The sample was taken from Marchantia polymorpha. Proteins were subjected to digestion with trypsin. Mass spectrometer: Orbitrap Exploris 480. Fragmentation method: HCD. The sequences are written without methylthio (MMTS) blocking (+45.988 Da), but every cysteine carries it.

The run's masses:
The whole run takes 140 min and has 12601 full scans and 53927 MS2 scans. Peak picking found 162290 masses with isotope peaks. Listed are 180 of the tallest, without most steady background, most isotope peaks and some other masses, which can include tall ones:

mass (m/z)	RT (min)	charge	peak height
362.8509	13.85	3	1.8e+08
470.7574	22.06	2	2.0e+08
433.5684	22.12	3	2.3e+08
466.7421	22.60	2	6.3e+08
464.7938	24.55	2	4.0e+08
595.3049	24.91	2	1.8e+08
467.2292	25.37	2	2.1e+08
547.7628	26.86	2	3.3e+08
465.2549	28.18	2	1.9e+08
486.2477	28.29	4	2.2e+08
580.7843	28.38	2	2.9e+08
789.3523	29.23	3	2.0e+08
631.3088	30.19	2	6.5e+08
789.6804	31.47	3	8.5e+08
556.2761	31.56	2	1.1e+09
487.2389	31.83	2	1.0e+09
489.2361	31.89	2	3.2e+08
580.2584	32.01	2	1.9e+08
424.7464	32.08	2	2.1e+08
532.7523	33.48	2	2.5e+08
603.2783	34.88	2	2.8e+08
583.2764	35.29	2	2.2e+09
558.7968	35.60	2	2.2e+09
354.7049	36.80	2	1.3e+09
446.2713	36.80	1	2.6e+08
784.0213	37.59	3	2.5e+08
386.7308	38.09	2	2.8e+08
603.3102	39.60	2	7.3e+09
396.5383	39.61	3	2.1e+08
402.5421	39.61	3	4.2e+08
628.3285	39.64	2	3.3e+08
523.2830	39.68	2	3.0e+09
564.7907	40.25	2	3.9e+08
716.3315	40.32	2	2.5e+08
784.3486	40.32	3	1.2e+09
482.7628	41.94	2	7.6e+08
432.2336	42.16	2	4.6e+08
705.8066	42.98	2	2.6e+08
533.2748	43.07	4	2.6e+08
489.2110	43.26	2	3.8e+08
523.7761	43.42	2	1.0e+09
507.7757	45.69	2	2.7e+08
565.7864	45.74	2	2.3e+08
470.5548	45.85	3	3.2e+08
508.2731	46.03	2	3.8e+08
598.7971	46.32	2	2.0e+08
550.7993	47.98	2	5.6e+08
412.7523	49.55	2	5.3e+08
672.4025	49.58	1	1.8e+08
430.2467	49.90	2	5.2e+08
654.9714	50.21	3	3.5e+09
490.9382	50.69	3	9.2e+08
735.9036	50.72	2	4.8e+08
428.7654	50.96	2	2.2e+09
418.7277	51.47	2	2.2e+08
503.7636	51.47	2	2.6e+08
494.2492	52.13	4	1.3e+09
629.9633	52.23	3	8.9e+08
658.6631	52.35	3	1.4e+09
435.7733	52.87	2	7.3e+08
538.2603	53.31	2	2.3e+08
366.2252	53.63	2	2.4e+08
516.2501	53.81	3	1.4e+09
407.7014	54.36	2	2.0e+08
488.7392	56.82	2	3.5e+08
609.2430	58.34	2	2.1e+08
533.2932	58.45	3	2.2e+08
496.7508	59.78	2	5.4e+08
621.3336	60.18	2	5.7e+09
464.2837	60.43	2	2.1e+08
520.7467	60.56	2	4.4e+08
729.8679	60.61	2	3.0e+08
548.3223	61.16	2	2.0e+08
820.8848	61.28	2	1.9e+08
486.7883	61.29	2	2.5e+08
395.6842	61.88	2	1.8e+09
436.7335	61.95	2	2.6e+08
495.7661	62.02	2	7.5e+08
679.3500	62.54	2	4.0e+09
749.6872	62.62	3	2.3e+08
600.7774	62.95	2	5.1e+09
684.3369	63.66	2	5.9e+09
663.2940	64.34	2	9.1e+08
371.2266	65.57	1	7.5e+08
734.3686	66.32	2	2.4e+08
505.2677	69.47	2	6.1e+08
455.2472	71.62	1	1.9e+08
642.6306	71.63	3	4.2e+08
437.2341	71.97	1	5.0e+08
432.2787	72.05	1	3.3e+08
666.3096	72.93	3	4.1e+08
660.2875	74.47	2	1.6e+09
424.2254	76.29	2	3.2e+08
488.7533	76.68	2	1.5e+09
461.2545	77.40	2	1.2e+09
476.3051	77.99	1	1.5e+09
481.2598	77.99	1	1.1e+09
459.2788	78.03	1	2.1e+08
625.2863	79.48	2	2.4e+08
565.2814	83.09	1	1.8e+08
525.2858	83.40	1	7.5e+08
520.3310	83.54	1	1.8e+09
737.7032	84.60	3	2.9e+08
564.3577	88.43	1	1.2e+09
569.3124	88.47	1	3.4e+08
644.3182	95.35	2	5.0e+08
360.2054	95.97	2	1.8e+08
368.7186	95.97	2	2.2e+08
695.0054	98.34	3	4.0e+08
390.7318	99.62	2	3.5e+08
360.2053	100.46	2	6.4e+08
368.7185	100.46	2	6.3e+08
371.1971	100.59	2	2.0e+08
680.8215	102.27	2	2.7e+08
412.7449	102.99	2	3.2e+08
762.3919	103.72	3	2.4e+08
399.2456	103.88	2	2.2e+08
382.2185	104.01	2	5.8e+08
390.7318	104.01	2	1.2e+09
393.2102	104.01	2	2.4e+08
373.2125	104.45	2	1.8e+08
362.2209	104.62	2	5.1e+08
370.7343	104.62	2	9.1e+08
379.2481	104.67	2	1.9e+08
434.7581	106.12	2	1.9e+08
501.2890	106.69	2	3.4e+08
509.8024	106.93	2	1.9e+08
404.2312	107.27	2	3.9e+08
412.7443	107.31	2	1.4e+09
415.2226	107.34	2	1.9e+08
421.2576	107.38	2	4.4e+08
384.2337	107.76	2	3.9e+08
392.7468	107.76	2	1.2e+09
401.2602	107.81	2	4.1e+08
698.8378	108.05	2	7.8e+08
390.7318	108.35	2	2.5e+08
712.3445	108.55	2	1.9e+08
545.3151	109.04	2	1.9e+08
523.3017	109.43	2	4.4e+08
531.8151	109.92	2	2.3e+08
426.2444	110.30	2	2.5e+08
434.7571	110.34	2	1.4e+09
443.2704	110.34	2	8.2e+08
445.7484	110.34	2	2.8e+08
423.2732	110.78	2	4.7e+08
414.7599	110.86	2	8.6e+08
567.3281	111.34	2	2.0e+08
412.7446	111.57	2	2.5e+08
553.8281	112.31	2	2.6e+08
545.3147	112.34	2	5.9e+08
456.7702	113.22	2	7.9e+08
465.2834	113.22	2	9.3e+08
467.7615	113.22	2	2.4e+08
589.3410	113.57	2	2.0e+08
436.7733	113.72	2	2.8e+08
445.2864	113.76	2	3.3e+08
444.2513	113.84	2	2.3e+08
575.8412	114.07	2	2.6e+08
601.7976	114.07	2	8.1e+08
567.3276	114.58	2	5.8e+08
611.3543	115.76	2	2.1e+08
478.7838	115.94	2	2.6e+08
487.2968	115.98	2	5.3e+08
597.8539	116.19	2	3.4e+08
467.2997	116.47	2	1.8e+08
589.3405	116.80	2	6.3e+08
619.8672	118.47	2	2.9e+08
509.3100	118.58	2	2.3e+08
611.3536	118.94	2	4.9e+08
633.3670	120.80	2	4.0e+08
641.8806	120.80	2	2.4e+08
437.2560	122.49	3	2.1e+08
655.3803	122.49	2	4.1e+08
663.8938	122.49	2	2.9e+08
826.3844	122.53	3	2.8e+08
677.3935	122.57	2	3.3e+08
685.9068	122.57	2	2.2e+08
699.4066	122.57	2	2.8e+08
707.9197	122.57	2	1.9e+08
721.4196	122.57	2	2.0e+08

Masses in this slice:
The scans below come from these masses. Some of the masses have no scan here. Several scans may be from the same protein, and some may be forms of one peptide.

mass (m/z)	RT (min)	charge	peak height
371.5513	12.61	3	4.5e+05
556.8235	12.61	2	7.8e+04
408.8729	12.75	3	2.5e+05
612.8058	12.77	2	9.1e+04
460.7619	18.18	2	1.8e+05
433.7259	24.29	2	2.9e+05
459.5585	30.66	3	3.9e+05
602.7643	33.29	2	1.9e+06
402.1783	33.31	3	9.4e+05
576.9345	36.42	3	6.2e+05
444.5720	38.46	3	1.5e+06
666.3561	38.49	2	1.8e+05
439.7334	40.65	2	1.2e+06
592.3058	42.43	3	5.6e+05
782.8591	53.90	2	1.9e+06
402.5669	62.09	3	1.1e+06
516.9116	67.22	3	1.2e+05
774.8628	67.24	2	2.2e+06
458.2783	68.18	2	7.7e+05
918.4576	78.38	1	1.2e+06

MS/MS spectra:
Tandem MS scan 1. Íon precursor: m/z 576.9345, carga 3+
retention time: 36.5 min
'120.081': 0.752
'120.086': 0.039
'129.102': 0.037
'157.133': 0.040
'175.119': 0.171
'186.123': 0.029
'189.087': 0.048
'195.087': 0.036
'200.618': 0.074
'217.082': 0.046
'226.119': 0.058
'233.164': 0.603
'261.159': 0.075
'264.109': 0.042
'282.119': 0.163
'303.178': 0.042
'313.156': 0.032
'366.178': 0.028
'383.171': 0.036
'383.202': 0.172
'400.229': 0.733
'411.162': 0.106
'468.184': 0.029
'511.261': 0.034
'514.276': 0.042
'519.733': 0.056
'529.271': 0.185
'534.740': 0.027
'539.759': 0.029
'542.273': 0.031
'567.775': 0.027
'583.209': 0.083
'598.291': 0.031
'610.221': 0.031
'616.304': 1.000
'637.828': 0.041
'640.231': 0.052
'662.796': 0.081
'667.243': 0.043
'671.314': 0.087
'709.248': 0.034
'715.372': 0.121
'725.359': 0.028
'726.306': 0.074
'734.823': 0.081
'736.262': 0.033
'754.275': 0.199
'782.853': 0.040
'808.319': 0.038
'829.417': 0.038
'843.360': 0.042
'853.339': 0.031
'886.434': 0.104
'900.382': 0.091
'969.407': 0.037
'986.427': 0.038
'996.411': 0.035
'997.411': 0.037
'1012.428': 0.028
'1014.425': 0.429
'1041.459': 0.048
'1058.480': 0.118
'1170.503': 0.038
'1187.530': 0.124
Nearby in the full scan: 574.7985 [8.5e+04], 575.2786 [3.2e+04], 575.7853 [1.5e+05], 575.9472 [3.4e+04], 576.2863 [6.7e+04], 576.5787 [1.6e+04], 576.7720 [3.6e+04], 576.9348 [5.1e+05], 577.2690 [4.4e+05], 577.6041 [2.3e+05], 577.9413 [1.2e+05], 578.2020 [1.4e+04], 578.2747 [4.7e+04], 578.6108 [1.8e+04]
Fragment assignments: 120.08 is immonium F, 175.12 is y1, 189.09 is SE-CO internal, 195.09 is GH internal, 200.62 is y3++, 217.08 is SE internal, 226.12 is PQ internal, 233.16 is a2, 261.16 is b2, 264.11 is SGH-H2O internal, 282.12 is SGH internal, 303.18 is y2, 383.20 is y3-NH3, 400.23 is y3, 411.16 is SGHE internal, 511.26 is y4-H2O, 514.28 is a5, 529.27 is y4, 542.27 is b5, 598.29 is y5-H2O, 616.30 is y5, 662.80 is y12++, 671.31 is b6, 715.37 is y6, 726.31 is y14-NH3++, 734.82 is y14++, 782.85 is y15-NH3++, 829.42 is y7, 843.36 is b8, 886.43 is y8, 900.38 is b9, 986.43 is a10, 996.41 is b10-H2O, 997.41 is b10-H2O iso1, 1014.43 is b10, 1041.46 is y10-NH3, 1058.48 is y10, 1170.50 is y11-NH3, 1187.53 is y11
Leading candidate: FISGHEGDGNVSEPQR (0.99)
Protein: PNPLA domain-containing protein (AXG93_4278s1020, A0A176W353)

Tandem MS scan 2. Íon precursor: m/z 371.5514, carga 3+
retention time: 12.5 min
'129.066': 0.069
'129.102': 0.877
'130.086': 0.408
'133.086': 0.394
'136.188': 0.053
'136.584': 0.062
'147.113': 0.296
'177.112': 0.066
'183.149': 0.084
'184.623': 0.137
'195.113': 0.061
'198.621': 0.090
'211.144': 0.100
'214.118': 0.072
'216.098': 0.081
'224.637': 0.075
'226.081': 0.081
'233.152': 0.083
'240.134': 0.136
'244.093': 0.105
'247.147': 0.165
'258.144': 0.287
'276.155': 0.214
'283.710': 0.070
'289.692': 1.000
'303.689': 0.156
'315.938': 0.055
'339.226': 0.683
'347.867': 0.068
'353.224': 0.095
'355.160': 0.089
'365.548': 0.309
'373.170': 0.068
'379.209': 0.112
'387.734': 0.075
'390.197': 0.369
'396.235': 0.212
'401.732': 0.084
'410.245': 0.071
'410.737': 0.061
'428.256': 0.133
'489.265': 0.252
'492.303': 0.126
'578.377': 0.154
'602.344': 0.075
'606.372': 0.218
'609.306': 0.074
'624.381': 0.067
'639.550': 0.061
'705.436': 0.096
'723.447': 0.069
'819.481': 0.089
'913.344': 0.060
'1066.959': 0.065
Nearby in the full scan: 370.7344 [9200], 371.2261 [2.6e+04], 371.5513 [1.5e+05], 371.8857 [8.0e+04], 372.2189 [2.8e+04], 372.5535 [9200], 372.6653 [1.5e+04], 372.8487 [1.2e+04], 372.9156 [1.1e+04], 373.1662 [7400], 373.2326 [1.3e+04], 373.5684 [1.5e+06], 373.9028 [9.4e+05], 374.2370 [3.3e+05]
Fragment assignments: 129.10 is y1-H2O, 130.09 is y1-NH3, 147.11 is y1, 183.15 is PL-CO internal, 198.62 is b3-H2O++, 211.14 is PL internal, 214.12 is VN internal, 216.10 is NE-CO internal, 226.08 is NE-H2O internal, 240.13 is b2-H2O, 244.09 is NE internal, 247.15 is b4-H2O++, 258.14 is b2, 276.16 is y2, 303.69 is b5-H2O++, 353.22 is b6-H2O++, 365.55 is precursor-H2O+++, 373.17 is y3-NH3, 390.20 is y3, 396.24 is b3-H2O, 410.25 is b7-H2O++, 410.74 is b7-NH3++, 428.26 is y7++, 489.27 is y4, 492.30 is y8++, 602.34 is y5, 606.37 is b5-H2O, 624.38 is b5, 705.44 is b6-H2O, 723.45 is b6, 819.48 is b7-H2O
Leading candidate: EKRPLVNEK (0.99)
Protein: Sugar phosphate transporter domain-containing protein (AXG93_3457s1370, A0A176VZI3)

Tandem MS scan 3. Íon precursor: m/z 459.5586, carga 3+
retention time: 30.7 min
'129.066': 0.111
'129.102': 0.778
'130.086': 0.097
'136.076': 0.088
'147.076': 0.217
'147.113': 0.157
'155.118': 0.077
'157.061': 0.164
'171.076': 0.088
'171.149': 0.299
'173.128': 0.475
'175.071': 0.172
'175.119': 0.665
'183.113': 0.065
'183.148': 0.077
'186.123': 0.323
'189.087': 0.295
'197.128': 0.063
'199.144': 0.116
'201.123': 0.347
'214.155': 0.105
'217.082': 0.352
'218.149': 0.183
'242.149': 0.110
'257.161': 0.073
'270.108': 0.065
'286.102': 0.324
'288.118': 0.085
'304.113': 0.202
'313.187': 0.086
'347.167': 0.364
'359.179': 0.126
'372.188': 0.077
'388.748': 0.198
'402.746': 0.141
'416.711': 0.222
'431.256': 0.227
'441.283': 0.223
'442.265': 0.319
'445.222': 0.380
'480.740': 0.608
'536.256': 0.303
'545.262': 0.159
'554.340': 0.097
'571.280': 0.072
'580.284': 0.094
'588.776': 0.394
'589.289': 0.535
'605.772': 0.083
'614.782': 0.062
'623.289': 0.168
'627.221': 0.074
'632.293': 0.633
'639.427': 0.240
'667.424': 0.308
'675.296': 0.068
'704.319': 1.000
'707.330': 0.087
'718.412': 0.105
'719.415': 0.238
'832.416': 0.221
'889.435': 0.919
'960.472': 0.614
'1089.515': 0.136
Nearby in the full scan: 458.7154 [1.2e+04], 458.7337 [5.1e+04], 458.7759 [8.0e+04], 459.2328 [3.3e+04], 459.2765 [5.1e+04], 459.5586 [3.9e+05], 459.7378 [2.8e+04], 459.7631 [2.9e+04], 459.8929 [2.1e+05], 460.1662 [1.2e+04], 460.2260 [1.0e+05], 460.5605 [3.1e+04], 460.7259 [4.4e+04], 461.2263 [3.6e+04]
Fragment assignments: 129.07 is AG internal, 147.08 is SS-CO internal, 157.06 is SS-H2O internal, 173.13 is a2, 175.07 is SS internal, 175.12 is y1, 183.11 is b2-H2O, 186.12 is GK internal, 189.09 is SE-CO internal, 201.12 is b2, 217.08 is SE internal, 257.16 is AGK internal, 270.11 is SEA-H2O internal, 286.10 is SSE-H2O internal, 288.12 is SEA internal, 304.11 is SSE internal, 347.17 is y3, 372.19 is AGKD internal, 416.71 is y7++, 445.22 is y8++, 480.74 is y9++, 536.26 is y10-H2O++, 571.28 is y5-H2O, 588.78 is y11++, 589.29 is y5, 623.29 is y12-H2O++, 632.29 is y12++, 704.32 is y6, 832.42 is y7, 889.44 is y8, 960.47 is y9, 1089.52 is y10
Leading candidate: ISSEAGKDELGDR (0.99)
Protein: Tr-type G domain-containing protein (AXG93_1054s1550, A0A176WMT1)

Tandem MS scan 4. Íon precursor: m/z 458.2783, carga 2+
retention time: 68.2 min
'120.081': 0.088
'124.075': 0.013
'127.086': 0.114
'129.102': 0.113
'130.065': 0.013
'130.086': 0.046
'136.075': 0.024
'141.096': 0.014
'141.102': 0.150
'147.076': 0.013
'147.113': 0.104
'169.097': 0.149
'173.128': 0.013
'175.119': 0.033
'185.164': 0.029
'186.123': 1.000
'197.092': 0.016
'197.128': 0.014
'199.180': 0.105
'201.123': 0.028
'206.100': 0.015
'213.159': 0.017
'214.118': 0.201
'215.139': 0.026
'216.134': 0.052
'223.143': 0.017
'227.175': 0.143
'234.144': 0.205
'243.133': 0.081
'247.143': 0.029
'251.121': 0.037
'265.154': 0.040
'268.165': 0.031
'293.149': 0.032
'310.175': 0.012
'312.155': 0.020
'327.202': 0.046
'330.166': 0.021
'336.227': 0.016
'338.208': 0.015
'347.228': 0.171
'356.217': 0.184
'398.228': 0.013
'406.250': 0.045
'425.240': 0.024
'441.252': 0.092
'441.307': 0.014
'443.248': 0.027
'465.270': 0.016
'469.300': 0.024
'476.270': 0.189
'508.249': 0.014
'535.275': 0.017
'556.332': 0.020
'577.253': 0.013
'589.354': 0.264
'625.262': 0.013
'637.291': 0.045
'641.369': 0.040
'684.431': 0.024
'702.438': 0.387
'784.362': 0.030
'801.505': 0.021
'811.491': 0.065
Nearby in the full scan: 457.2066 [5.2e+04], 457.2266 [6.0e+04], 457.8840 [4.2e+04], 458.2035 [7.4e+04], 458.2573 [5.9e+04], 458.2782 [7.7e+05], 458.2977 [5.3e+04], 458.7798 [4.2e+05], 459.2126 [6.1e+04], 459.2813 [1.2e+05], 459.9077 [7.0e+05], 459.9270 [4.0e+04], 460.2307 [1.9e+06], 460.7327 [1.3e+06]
Fragment assignments: 129.10 is y1-H2O, 130.09 is y1-NH3, 147.11 is y1, 173.13 is LS-CO internal, 185.16 is VL-CO internal, 186.12 is a2, 197.09 is b2-NH3, 199.18 is LI-CO internal, 201.12 is LS internal, 213.16 is VL internal, 214.12 is b2, 215.14 is IE-CO internal, 216.13 is y2-H2O, 227.18 is LI internal, 234.14 is y2, 243.13 is IE internal, 310.18 is b3-NH3, 312.16 is ELS-H2O internal, 327.20 is b3, 330.17 is ELS internal, 338.21 is LIE-H2O internal, 347.23 is y3, 356.22 is LIE internal, 443.25 is IELS internal, 469.30 is LIEL internal, 476.27 is y4, 589.35 is y5, 684.43 is y6-H2O, 702.44 is y6, 801.51 is y7
Leading candidate: NVLIELSK (0.99)
Protein: Phosphotransferase (AXG93_3559s1140, A0A176WNM4)

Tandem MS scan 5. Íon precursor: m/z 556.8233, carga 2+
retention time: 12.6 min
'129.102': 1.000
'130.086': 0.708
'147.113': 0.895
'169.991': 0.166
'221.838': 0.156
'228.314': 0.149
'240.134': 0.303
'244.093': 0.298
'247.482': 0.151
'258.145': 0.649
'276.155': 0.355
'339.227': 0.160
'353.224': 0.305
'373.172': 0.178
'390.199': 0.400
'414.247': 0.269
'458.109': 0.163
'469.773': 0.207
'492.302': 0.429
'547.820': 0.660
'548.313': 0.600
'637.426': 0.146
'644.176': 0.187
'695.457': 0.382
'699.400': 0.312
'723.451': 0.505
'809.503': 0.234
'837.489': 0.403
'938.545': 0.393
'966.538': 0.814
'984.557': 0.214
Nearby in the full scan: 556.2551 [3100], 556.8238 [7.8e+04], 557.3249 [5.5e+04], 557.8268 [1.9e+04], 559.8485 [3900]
The same neutral mass as scan 2, at another charge and at about the same time. Shared peaks include scan 2's b2, b6, y1, y2, y3 and y8++.
Fragment assignments: 129.10 is y1-H2O, 130.09 is y1-NH3, 147.11 is y1, 240.13 is b2-H2O, 244.09 is NE internal, 258.15 is b2, 276.16 is y2, 353.22 is b6-H2O++, 373.17 is y3-NH3, 390.20 is y3, 414.25 is b3, 492.30 is y8++, 547.82 is precursor-H2O++, 548.31 is precursor-NH3++, 695.46 is a6, 699.40 is y6, 723.45 is b6, 809.50 is a7, 837.49 is b7, 938.55 is a8, 966.54 is b8
Leading candidate: EKRPLVNEK (0.99)
Protein: Sugar phosphate transporter domain-containing protein (AXG93_3457s1370, A0A176VZI3)

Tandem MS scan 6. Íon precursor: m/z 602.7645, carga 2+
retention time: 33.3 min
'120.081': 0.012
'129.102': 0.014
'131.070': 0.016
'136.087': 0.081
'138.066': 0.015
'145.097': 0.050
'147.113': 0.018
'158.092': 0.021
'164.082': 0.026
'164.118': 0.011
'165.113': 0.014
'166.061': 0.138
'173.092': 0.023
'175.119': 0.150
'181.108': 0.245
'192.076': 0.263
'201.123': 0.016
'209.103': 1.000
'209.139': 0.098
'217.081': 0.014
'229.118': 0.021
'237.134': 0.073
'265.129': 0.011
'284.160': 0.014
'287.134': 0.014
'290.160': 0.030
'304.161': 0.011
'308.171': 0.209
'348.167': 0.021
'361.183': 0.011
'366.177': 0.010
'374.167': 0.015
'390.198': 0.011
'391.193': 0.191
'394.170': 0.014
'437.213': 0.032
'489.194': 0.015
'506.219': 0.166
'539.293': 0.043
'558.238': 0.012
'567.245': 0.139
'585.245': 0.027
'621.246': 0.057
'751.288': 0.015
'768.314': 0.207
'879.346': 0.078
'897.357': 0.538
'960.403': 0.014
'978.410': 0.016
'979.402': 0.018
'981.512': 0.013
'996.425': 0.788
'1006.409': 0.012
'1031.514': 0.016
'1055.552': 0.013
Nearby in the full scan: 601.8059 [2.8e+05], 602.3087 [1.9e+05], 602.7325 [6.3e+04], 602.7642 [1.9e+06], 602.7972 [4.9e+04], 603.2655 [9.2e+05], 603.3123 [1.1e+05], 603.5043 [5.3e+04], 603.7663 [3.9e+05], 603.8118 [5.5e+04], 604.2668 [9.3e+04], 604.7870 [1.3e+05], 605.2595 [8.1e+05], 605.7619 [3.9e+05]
Fragment assignments: 120.08 is immonium F, 158.09 is y1-NH3, 175.12 is y1, 181.11 is a2, 201.12 is VE-CO internal, 209.10 is b2, 209.14 is HV-CO internal, 217.08 is SE internal, 229.12 is VE internal, 237.13 is HV internal, 287.13 is y2-NH3, 290.16 is b3-H2O, 304.16 is y2, 308.17 is b3, 348.17 is HVE-H2O internal, 366.18 is HVE internal, 374.17 is y3-NH3, 391.19 is y3, 437.21 is b4, 489.19 is y4-NH3, 506.22 is y4, 558.24 is y9-H2O++, 567.25 is y9++, 621.25 is y5, 751.29 is y6-NH3, 768.31 is y6, 879.35 is y7-H2O, 897.36 is y7, 978.41 is y8-H2O, 979.40 is y8-NH3, 996.43 is y8
Leading candidate: AHVEFDDSER (0.99)
Protein: Small-subunit processome Utp12 domain-containing protein (AXG93_1278s1160, A0A176WUH9)

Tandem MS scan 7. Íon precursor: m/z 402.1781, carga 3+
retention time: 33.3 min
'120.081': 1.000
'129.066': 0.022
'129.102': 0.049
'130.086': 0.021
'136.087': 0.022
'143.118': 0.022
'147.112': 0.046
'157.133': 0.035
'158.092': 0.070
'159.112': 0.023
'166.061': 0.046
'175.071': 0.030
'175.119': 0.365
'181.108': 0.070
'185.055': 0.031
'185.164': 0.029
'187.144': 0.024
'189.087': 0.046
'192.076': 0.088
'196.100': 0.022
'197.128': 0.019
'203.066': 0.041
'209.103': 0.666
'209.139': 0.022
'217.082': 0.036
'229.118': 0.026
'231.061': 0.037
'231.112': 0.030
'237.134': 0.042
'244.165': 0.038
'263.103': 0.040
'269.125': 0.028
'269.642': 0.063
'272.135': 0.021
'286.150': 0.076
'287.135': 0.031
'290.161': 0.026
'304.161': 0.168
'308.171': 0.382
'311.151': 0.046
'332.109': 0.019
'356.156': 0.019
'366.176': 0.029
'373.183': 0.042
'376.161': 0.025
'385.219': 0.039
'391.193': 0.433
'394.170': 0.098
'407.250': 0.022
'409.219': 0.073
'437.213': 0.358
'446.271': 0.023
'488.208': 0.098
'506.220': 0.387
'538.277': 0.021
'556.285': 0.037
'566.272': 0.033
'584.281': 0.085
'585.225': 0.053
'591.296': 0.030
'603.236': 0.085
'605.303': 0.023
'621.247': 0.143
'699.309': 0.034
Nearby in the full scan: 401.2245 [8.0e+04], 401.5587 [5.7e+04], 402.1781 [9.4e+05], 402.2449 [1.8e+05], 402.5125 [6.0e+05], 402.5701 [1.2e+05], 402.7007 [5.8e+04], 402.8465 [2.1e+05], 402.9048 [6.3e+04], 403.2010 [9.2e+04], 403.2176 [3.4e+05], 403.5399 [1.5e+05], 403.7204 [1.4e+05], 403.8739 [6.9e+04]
Same neutral mass as scan 6, at another charge and at about the same time. Shared peaks include scan 6's b2, b3, b4, y1, y2, y3, y4 and y5.
Fragment assignments: 120.08 is immonium F, 158.09 is y1-NH3, 175.07 is DS-CO internal, 175.12 is y1, 181.11 is a2, 185.06 is DS-H2O internal, 189.09 is SE-CO internal, 196.10 is y3++, 203.07 is DS internal, 209.10 is b2, 209.14 is HV-CO internal, 217.08 is SE internal, 229.12 is VE internal, 231.06 is DD internal, 237.13 is HV internal, 263.10 is FD internal, 286.15 is y2-H2O, 287.14 is y2-NH3, 290.16 is b3-H2O, 304.16 is y2, 308.17 is b3, 332.11 is DSE internal, 366.18 is HVE internal, 373.18 is y3-H2O, 391.19 is y3, 409.22 is a4, 437.21 is b4, 488.21 is y4-H2O, 506.22 is y4, 556.29 is a5, 566.27 is b5-H2O, 584.28 is b5, 603.24 is y5-H2O, 621.25 is y5, 699.31 is b6
Leading candidate: AHVEFDDSER (0.99)
Protein: Small-subunit processome Utp12 domain-containing protein (AXG93_1278s1160, A0A176WUH9)

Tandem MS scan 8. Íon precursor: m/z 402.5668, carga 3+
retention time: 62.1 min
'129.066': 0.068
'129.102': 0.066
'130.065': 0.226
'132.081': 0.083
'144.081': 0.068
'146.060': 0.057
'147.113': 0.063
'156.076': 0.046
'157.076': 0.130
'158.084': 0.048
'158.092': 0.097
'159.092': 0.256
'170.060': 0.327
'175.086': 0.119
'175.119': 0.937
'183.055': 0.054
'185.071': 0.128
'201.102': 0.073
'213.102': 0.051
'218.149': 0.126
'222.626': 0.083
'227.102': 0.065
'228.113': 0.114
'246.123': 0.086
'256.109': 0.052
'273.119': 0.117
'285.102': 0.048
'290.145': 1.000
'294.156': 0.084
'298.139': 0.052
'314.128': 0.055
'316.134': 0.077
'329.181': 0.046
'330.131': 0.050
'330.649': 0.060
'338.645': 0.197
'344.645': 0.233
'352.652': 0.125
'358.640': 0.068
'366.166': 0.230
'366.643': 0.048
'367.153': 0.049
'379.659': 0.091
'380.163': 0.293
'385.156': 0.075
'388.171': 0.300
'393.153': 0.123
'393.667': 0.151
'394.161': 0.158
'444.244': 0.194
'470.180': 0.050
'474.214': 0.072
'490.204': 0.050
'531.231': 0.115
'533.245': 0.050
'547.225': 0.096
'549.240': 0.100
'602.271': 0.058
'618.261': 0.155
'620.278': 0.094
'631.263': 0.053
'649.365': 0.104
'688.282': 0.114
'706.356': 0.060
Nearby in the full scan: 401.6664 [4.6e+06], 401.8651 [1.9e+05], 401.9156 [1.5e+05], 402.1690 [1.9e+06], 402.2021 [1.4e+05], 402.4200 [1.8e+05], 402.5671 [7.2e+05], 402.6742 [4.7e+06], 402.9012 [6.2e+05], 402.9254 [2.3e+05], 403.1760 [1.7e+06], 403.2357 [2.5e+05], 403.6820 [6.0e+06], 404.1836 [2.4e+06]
Fragment assignments: 129.10 is a2, 147.11 is y1, 218.15 is y2, 222.63 is y4++, 294.16 is b3, 329.18 is y3-H2O, 444.24 is y4, 649.37 is b6
Leading candidate: VGHLLELPEAK (0.90)
Protein: NAD-dependent epimerase/dehydratase domain-containing protein (AXG93_2772s1030, A0A176WGH7)

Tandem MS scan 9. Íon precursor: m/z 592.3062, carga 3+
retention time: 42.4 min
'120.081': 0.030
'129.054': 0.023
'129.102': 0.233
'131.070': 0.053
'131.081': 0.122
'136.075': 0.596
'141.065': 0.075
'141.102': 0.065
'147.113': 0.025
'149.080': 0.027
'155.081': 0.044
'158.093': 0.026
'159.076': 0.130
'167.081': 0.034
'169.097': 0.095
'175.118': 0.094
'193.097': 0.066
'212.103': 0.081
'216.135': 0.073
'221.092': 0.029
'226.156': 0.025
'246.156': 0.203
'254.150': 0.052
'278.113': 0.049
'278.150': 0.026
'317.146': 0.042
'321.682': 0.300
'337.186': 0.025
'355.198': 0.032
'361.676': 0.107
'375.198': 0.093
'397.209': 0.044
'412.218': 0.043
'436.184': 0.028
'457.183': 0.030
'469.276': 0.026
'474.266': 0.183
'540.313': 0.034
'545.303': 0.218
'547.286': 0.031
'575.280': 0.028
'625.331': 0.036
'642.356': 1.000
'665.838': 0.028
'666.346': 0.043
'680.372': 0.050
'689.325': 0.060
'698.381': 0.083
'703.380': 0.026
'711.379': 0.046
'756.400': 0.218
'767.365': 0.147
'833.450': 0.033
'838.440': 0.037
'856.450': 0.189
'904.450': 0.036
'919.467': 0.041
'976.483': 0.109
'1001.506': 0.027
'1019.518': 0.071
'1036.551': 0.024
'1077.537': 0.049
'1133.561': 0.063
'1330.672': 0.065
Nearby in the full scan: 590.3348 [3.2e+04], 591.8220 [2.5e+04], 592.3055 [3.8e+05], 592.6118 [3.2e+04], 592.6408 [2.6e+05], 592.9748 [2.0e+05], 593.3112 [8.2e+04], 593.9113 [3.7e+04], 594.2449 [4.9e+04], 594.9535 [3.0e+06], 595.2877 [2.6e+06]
Fragment assignments: 131.08 is a2, 136.08 is immonium Y, 141.07 is b2-H2O, 141.10 is PA-CO internal, 155.08 is PG internal, 158.09 is y1-NH3, 159.08 is b2, 169.10 is PA internal, 175.12 is y1, 193.10 is GY-CO internal, 212.10 is b3-H2O, 216.14 is SK internal, 221.09 is GY internal, 226.16 is KP internal, 246.16 is y2, 254.15 is PGV internal, 278.11 is YN internal, 317.15 is b4, 321.68 is y6++, 355.20 is PGVT internal, 375.20 is y3, 397.21 is PAVE internal, 412.22 is PGVTG internal, 436.18 is TGYN internal, 474.27 is y4, 545.30 is y5, 575.28 is PGVTGY internal, 625.33 is y6-NH3, 642.36 is y6, 665.84 is y13++, 680.37 is b8-H2O, 698.38 is b8, 756.40 is y7, 838.44 is b10-H2O, 856.45 is b10, 919.47 is y8, 976.48 is y9, 1001.51 is b11-H2O, 1019.52 is b11, 1077.54 is y10, 1133.56 is b12, 1330.67 is y13
Leading candidate: GTASKPGVTGYNPAVEAR (0.99)
Protein: YchJ-like middle NTF2-like domain-containing protein (AXG93_154s2140, A0A176VIF4)

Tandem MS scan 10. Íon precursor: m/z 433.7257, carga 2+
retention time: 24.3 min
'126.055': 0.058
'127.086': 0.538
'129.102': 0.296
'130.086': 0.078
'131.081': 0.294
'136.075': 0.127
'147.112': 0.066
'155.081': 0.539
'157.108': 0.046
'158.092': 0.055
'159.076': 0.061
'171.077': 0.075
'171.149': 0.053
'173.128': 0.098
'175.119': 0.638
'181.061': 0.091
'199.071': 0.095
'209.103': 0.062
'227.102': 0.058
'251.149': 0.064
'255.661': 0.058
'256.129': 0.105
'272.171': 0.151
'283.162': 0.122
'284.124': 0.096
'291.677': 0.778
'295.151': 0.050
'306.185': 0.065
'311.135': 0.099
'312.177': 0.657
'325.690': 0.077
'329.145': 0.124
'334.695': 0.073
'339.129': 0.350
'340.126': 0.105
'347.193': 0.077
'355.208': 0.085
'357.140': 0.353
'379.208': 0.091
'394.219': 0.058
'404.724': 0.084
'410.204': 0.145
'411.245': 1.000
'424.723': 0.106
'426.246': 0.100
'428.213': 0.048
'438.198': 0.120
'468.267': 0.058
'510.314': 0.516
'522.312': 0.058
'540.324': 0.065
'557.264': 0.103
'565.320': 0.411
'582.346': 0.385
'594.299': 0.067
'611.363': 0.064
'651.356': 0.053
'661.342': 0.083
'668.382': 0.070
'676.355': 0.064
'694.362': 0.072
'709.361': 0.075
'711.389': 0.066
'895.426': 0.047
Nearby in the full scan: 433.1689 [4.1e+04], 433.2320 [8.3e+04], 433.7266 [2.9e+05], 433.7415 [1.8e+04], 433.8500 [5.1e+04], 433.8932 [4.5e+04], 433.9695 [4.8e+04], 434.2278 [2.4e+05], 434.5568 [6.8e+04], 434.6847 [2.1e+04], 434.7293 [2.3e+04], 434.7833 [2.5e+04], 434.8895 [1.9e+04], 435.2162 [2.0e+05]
Fragment assignments: 131.08 is GT-CO internal, 157.11 is y1-H2O, 158.09 is y1-NH3, 159.08 is GT internal, 171.08 is a2, 175.12 is y1, 181.06 is b2-H2O, 199.07 is b2, 255.66 is y4++, 295.15 is y2-NH3, 306.19 is y5++, 312.18 is y2, 325.69 is y6-H2O++, 329.15 is a4, 334.70 is y6++, 339.13 is b4-H2O, 357.14 is b4, 394.22 is y3-NH3, 411.25 is y3, 424.72 is precursor-H2O++, 438.20 is b5-H2O, 510.31 is y4, 611.36 is y5, 651.36 is y6-NH3, 668.38 is y6
Leading candidate: (-17.03)-QSGTVVHR (0.99)
Protein: CYRIA/CYRIB Rac1 binding domain-containing protein (Mp_5g00460, A0AAF6BDG3)

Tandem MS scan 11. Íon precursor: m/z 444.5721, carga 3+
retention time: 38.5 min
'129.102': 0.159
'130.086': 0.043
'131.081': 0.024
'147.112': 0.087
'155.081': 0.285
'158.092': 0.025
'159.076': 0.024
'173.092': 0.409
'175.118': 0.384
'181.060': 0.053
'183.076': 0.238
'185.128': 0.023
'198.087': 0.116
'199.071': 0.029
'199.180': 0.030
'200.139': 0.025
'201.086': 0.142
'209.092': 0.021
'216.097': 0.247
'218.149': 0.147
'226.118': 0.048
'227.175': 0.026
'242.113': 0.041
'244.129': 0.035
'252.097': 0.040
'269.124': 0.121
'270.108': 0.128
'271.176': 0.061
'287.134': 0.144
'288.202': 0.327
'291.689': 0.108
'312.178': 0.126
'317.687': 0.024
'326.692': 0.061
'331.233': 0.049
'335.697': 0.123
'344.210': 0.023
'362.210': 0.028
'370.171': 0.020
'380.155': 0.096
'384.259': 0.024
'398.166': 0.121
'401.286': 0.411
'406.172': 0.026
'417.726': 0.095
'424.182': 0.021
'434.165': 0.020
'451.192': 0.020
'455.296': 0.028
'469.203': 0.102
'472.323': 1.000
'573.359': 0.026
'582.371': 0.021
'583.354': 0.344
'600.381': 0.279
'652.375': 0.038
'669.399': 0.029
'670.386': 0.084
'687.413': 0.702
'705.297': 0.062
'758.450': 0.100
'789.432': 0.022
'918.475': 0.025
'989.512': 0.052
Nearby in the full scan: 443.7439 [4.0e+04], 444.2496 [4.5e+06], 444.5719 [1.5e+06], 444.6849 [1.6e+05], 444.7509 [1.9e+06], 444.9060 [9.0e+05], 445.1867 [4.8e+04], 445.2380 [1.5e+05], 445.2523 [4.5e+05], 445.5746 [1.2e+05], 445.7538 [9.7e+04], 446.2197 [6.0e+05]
Fragment assignments: 129.10 is y1-H2O, 130.09 is y1-NH3, 147.11 is y1, 200.14 is y2-H2O, 218.15 is y2, 331.23 is y3, 573.36 is y5, 789.43 is y7, 918.48 is y8, 989.51 is y9
Leading candidate: VDKAEDTELIAK (0.90)
Protein: Importin N-terminal domain-containing protein (AXG93_613s1000, A0A176VM12)

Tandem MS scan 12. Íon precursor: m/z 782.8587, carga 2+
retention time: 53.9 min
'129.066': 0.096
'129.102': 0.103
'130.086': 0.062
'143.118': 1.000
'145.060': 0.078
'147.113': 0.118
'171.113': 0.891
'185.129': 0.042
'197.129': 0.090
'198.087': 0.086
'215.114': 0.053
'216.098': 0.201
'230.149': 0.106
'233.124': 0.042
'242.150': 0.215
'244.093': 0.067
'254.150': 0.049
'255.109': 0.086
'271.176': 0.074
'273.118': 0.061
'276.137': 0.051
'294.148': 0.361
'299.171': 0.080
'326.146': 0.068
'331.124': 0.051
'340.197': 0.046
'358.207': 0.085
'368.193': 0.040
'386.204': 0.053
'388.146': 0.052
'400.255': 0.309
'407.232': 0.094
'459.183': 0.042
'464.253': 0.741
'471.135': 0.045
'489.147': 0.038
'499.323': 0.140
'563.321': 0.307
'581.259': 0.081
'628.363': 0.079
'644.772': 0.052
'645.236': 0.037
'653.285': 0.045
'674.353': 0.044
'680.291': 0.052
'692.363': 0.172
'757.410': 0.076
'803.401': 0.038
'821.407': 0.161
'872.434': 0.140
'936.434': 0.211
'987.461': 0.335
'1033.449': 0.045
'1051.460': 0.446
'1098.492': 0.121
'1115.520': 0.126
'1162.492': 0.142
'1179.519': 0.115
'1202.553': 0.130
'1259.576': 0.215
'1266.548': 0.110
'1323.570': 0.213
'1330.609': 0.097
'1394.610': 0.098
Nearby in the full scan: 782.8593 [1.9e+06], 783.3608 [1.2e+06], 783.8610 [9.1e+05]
Fragment assignments: 129.07 is AG internal, 129.10 is y1-H2O, 130.09 is y1-NH3, 143.12 is a2, 145.06 is GS internal, 147.11 is y1, 171.11 is b2, 185.13 is LA internal, 198.09 is SQ-H2O internal, 216.10 is SQ internal, 230.15 is y2-CH4SO, 242.15 is b3, 244.09 is QD internal, 255.11 is GSQ-H2O internal, 271.18 is a4, 273.12 is GSQ internal, 276.14 is y2-H2O, 294.15 is y2, 299.17 is b4, 331.12 is SQD internal, 358.21 is a5, 368.19 is b5-H2O, 386.20 is b5, 388.15 is GSQD internal, 400.26 is y4-CH4SO, 407.23 is y3, 464.25 is y4, 489.15 is DDEE internal, 499.32 is y5-CH4SO, 563.32 is y5, 581.26 is y10-H2O++, 628.36 is y6-CH4SO, 653.29 is y12-H2O++, 674.35 is y6-H2O, 692.36 is y6, 757.41 is y7-CH4SO, 803.40 is y7-H2O, 821.41 is y7, 872.43 is y8-CH4SO, 936.43 is y8, 987.46 is y9-CH4SO, 1033.45 is y9-H2O, 1051.46 is y9, 1115.52 is y10-CH4SO, 1162.49 is y10-NH3, 1179.52 is y10, 1202.55 is y11-CH4SO, 1259.58 is y12-CH4SO, 1266.55 is y11, 1323.57 is y12, 1330.61 is y13-CH4SO, 1394.61 is y13
Leading candidate: GLAGSQDDEEVGLM(+15.99)K (0.99)
Protein: Sugar phosphate transporter domain-containing protein (AXG93_3457s1370, A0A176VZI3)

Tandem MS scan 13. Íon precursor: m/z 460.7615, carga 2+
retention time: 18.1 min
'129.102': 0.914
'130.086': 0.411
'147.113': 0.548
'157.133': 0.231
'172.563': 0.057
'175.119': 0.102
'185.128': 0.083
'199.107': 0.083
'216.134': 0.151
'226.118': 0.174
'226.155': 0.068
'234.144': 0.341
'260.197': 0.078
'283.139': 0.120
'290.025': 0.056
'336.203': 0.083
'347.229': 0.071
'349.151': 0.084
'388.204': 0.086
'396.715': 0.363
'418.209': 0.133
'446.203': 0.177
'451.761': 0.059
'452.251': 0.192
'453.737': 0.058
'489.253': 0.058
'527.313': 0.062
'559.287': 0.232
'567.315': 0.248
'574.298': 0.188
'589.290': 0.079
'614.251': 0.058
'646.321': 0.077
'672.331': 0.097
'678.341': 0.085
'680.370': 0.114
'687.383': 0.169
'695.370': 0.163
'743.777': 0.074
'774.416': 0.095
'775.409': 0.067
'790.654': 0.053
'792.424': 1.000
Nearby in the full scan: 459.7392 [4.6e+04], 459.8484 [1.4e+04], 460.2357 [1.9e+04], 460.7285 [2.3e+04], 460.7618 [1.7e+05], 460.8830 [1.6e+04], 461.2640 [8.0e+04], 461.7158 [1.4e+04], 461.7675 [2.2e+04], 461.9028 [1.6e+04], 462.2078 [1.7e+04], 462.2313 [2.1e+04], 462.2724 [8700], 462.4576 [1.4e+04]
Fragment assignments: 129.10 is y1-H2O, 130.09 is y1-NH3, 147.11 is y1, 216.13 is y2-H2O, 226.12 is PQ internal, 226.16 is b2, 234.14 is y2, 283.14 is PQG internal, 336.20 is b3-H2O, 347.23 is y3, 349.15 is QGY internal, 388.20 is y7-NH3++, 396.72 is y7++, 446.20 is PQGY internal, 451.76 is precursor-H2O++, 452.25 is precursor-NH3++, 559.29 is PQGYL internal, 567.32 is y5, 574.30 is b5, 646.32 is PQGYLS internal, 678.34 is y6-NH3, 687.38 is b6, 695.37 is y6, 774.42 is b7, 792.42 is y7
Leading candidate: KPQGYLSK (0.99)
Protein: Uncharacterized protein (AXG93_1200s1020, A0A176WLQ7)

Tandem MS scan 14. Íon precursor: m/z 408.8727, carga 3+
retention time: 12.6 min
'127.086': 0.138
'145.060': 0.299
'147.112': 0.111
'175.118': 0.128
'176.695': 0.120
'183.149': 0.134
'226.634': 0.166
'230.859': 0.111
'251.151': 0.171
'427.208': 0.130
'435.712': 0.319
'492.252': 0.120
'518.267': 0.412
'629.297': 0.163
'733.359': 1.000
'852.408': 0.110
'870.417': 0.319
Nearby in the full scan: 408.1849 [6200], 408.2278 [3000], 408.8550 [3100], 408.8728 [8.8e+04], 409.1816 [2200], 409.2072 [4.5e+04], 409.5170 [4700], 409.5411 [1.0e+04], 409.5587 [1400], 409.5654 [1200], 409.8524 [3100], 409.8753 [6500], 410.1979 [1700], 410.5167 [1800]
Fragment assignments: 145.06 is b2, 175.12 is y1, 251.15 is LH internal, 435.71 is y7++, 492.25 is b5, 518.27 is y4, 629.30 is y5-NH3, 733.36 is y6, 852.41 is y7-H2O, 870.42 is y7
Leading candidate: SGPLHSQSQQR (0.99)
Protein: VASt domain-containing protein (AXG93_223s1190, A0A176W6D9)

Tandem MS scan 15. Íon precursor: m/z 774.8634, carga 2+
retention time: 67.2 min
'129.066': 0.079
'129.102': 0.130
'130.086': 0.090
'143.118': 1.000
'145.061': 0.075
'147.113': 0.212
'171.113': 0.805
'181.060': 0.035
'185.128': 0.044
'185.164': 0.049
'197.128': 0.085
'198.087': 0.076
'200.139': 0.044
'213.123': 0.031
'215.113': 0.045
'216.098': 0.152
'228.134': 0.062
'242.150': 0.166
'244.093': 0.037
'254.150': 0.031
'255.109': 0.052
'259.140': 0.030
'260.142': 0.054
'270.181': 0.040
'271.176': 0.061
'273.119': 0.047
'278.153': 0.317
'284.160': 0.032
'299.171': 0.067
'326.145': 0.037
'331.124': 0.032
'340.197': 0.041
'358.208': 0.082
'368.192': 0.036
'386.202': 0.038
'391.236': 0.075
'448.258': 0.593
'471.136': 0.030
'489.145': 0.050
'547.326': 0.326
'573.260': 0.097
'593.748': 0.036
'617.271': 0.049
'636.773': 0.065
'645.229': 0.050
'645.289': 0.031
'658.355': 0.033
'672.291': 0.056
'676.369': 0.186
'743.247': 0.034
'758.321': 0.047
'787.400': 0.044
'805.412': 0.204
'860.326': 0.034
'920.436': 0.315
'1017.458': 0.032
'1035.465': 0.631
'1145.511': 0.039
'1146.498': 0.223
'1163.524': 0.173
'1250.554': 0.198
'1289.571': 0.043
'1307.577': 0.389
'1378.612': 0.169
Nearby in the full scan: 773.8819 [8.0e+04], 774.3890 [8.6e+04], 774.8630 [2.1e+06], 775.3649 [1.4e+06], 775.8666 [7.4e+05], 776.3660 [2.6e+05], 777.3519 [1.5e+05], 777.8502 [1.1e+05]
Compared with scan 12, the neutral mass is about 15.99 Da lighter. Shared peaks include scan 12's b2, b3, b4, b5 and y1. Shifted by that mass: that scan's y2 to 278.15, y3 to 391.24, y4 to 448.26, y5 to 547.33, y6 to 676.37.
Fragment assignments: 129.07 is AG internal, 129.10 is y1-H2O, 130.09 is y1-NH3, 143.12 is a2, 145.06 is GS internal, 147.11 is y1, 171.11 is b2, 185.13 is LA internal, 198.09 is SQ-H2O internal, 216.10 is SQ internal, 242.15 is b3, 244.09 is QD internal, 255.11 is GSQ-H2O internal, 260.14 is y2-H2O, 270.18 is VGL internal, 271.18 is a4, 273.12 is GSQ internal, 278.15 is y2, 299.17 is b4, 331.12 is SQD internal, 358.21 is a5, 368.19 is b5-H2O, 386.20 is b5, 391.24 is y3, 448.26 is y4, 489.15 is DDEE internal, 547.33 is y5, 573.26 is y10-H2O++, 617.27 is y11-NH3++, 645.29 is y12-H2O++, 658.36 is y6-H2O, 676.37 is y6, 787.40 is y7-H2O, 805.41 is y7, 920.44 is y8, 1017.46 is y9-H2O, 1035.47 is y9, 1145.51 is y10-H2O, 1146.50 is y10-NH3, 1163.52 is y10, 1250.55 is y11, 1289.57 is y12-H2O, 1307.58 is y12, 1378.61 is y13
Leading candidate: GLAGSQDDEEVGLMK (0.99)
Protein: Sugar phosphate transporter domain-containing protein (AXG93_3457s1370, A0A176VZI3)

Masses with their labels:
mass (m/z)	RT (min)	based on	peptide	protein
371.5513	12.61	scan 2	EKRPLVNEK	Sugar phosphate transporter domain-containing protein (A0A176VZI3)
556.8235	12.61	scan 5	EKRPLVNEK	Sugar phosphate transporter domain-containing protein (A0A176VZI3)
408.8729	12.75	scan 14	SGPLHSQSQQR	VASt domain-containing protein (A0A176W6D9)
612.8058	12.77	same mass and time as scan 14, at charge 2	SGPLHSQSQQR	VASt domain-containing protein (A0A176W6D9)
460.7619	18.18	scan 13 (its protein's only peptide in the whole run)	KPQGYLSK	Uncharacterized protein (A0A176WLQ7) (rests on one peptide)
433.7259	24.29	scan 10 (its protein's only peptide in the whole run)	(-17.03)-QSGTVVHR	CYRIA/CYRIB Rac1 binding domain-containing protein (A0AAF6BDG3) (rests on one peptide)
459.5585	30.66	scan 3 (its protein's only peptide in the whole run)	ISSEAGKDELGDR	Tr-type G domain-containing protein (A0A176WMT1) (rests on one peptide)
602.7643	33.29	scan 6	AHVEFDDSER	Small-subunit processome Utp12 domain-containing protein (A0A176WUH9)
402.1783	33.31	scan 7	AHVEFDDSER	Small-subunit processome Utp12 domain-containing protein (A0A176WUH9)
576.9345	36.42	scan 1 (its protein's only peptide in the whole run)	FISGHEGDGNVSEPQR	PNPLA domain-containing protein (A0A176W353) (rests on one peptide)
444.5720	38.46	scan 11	VDKAEDTELIAK	Importin N-terminal domain-containing protein (A0A176VM12)
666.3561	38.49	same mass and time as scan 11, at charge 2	VDKAEDTELIAK	Importin N-terminal domain-containing protein (A0A176VM12)
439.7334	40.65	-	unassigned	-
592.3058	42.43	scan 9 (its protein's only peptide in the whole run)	GTASKPGVTGYNPAVEAR	YchJ-like middle NTF2-like domain-containing protein (A0A176VIF4) (rests on one peptide)
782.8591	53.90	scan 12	GLAGSQDDEEVGLM(+15.99)K	Sugar phosphate transporter domain-containing protein (A0A176VZI3)
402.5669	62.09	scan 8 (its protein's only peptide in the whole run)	VGHLLELPEAK	NAD-dependent epimerase/dehydratase domain-containing protein (A0A176WGH7) (rests on one peptide)
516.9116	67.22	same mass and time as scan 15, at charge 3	GLAGSQDDEEVGLMK	Sugar phosphate transporter domain-containing protein (A0A176VZI3)
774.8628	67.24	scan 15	GLAGSQDDEEVGLMK	Sugar phosphate transporter domain-containing protein (A0A176VZI3)
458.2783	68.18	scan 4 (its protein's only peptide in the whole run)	NVLIELSK	Phosphotransferase (A0A176WNM4) (rests on one peptide)
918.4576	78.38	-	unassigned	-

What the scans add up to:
- Scans 2, 5, 12 and 15: 2 peptides of Sugar phosphate transporter domain-containing protein (AXG93_3457s1370, A0A176VZI3). These scans cover residues 309-317 and 321-335 of its 427 residues.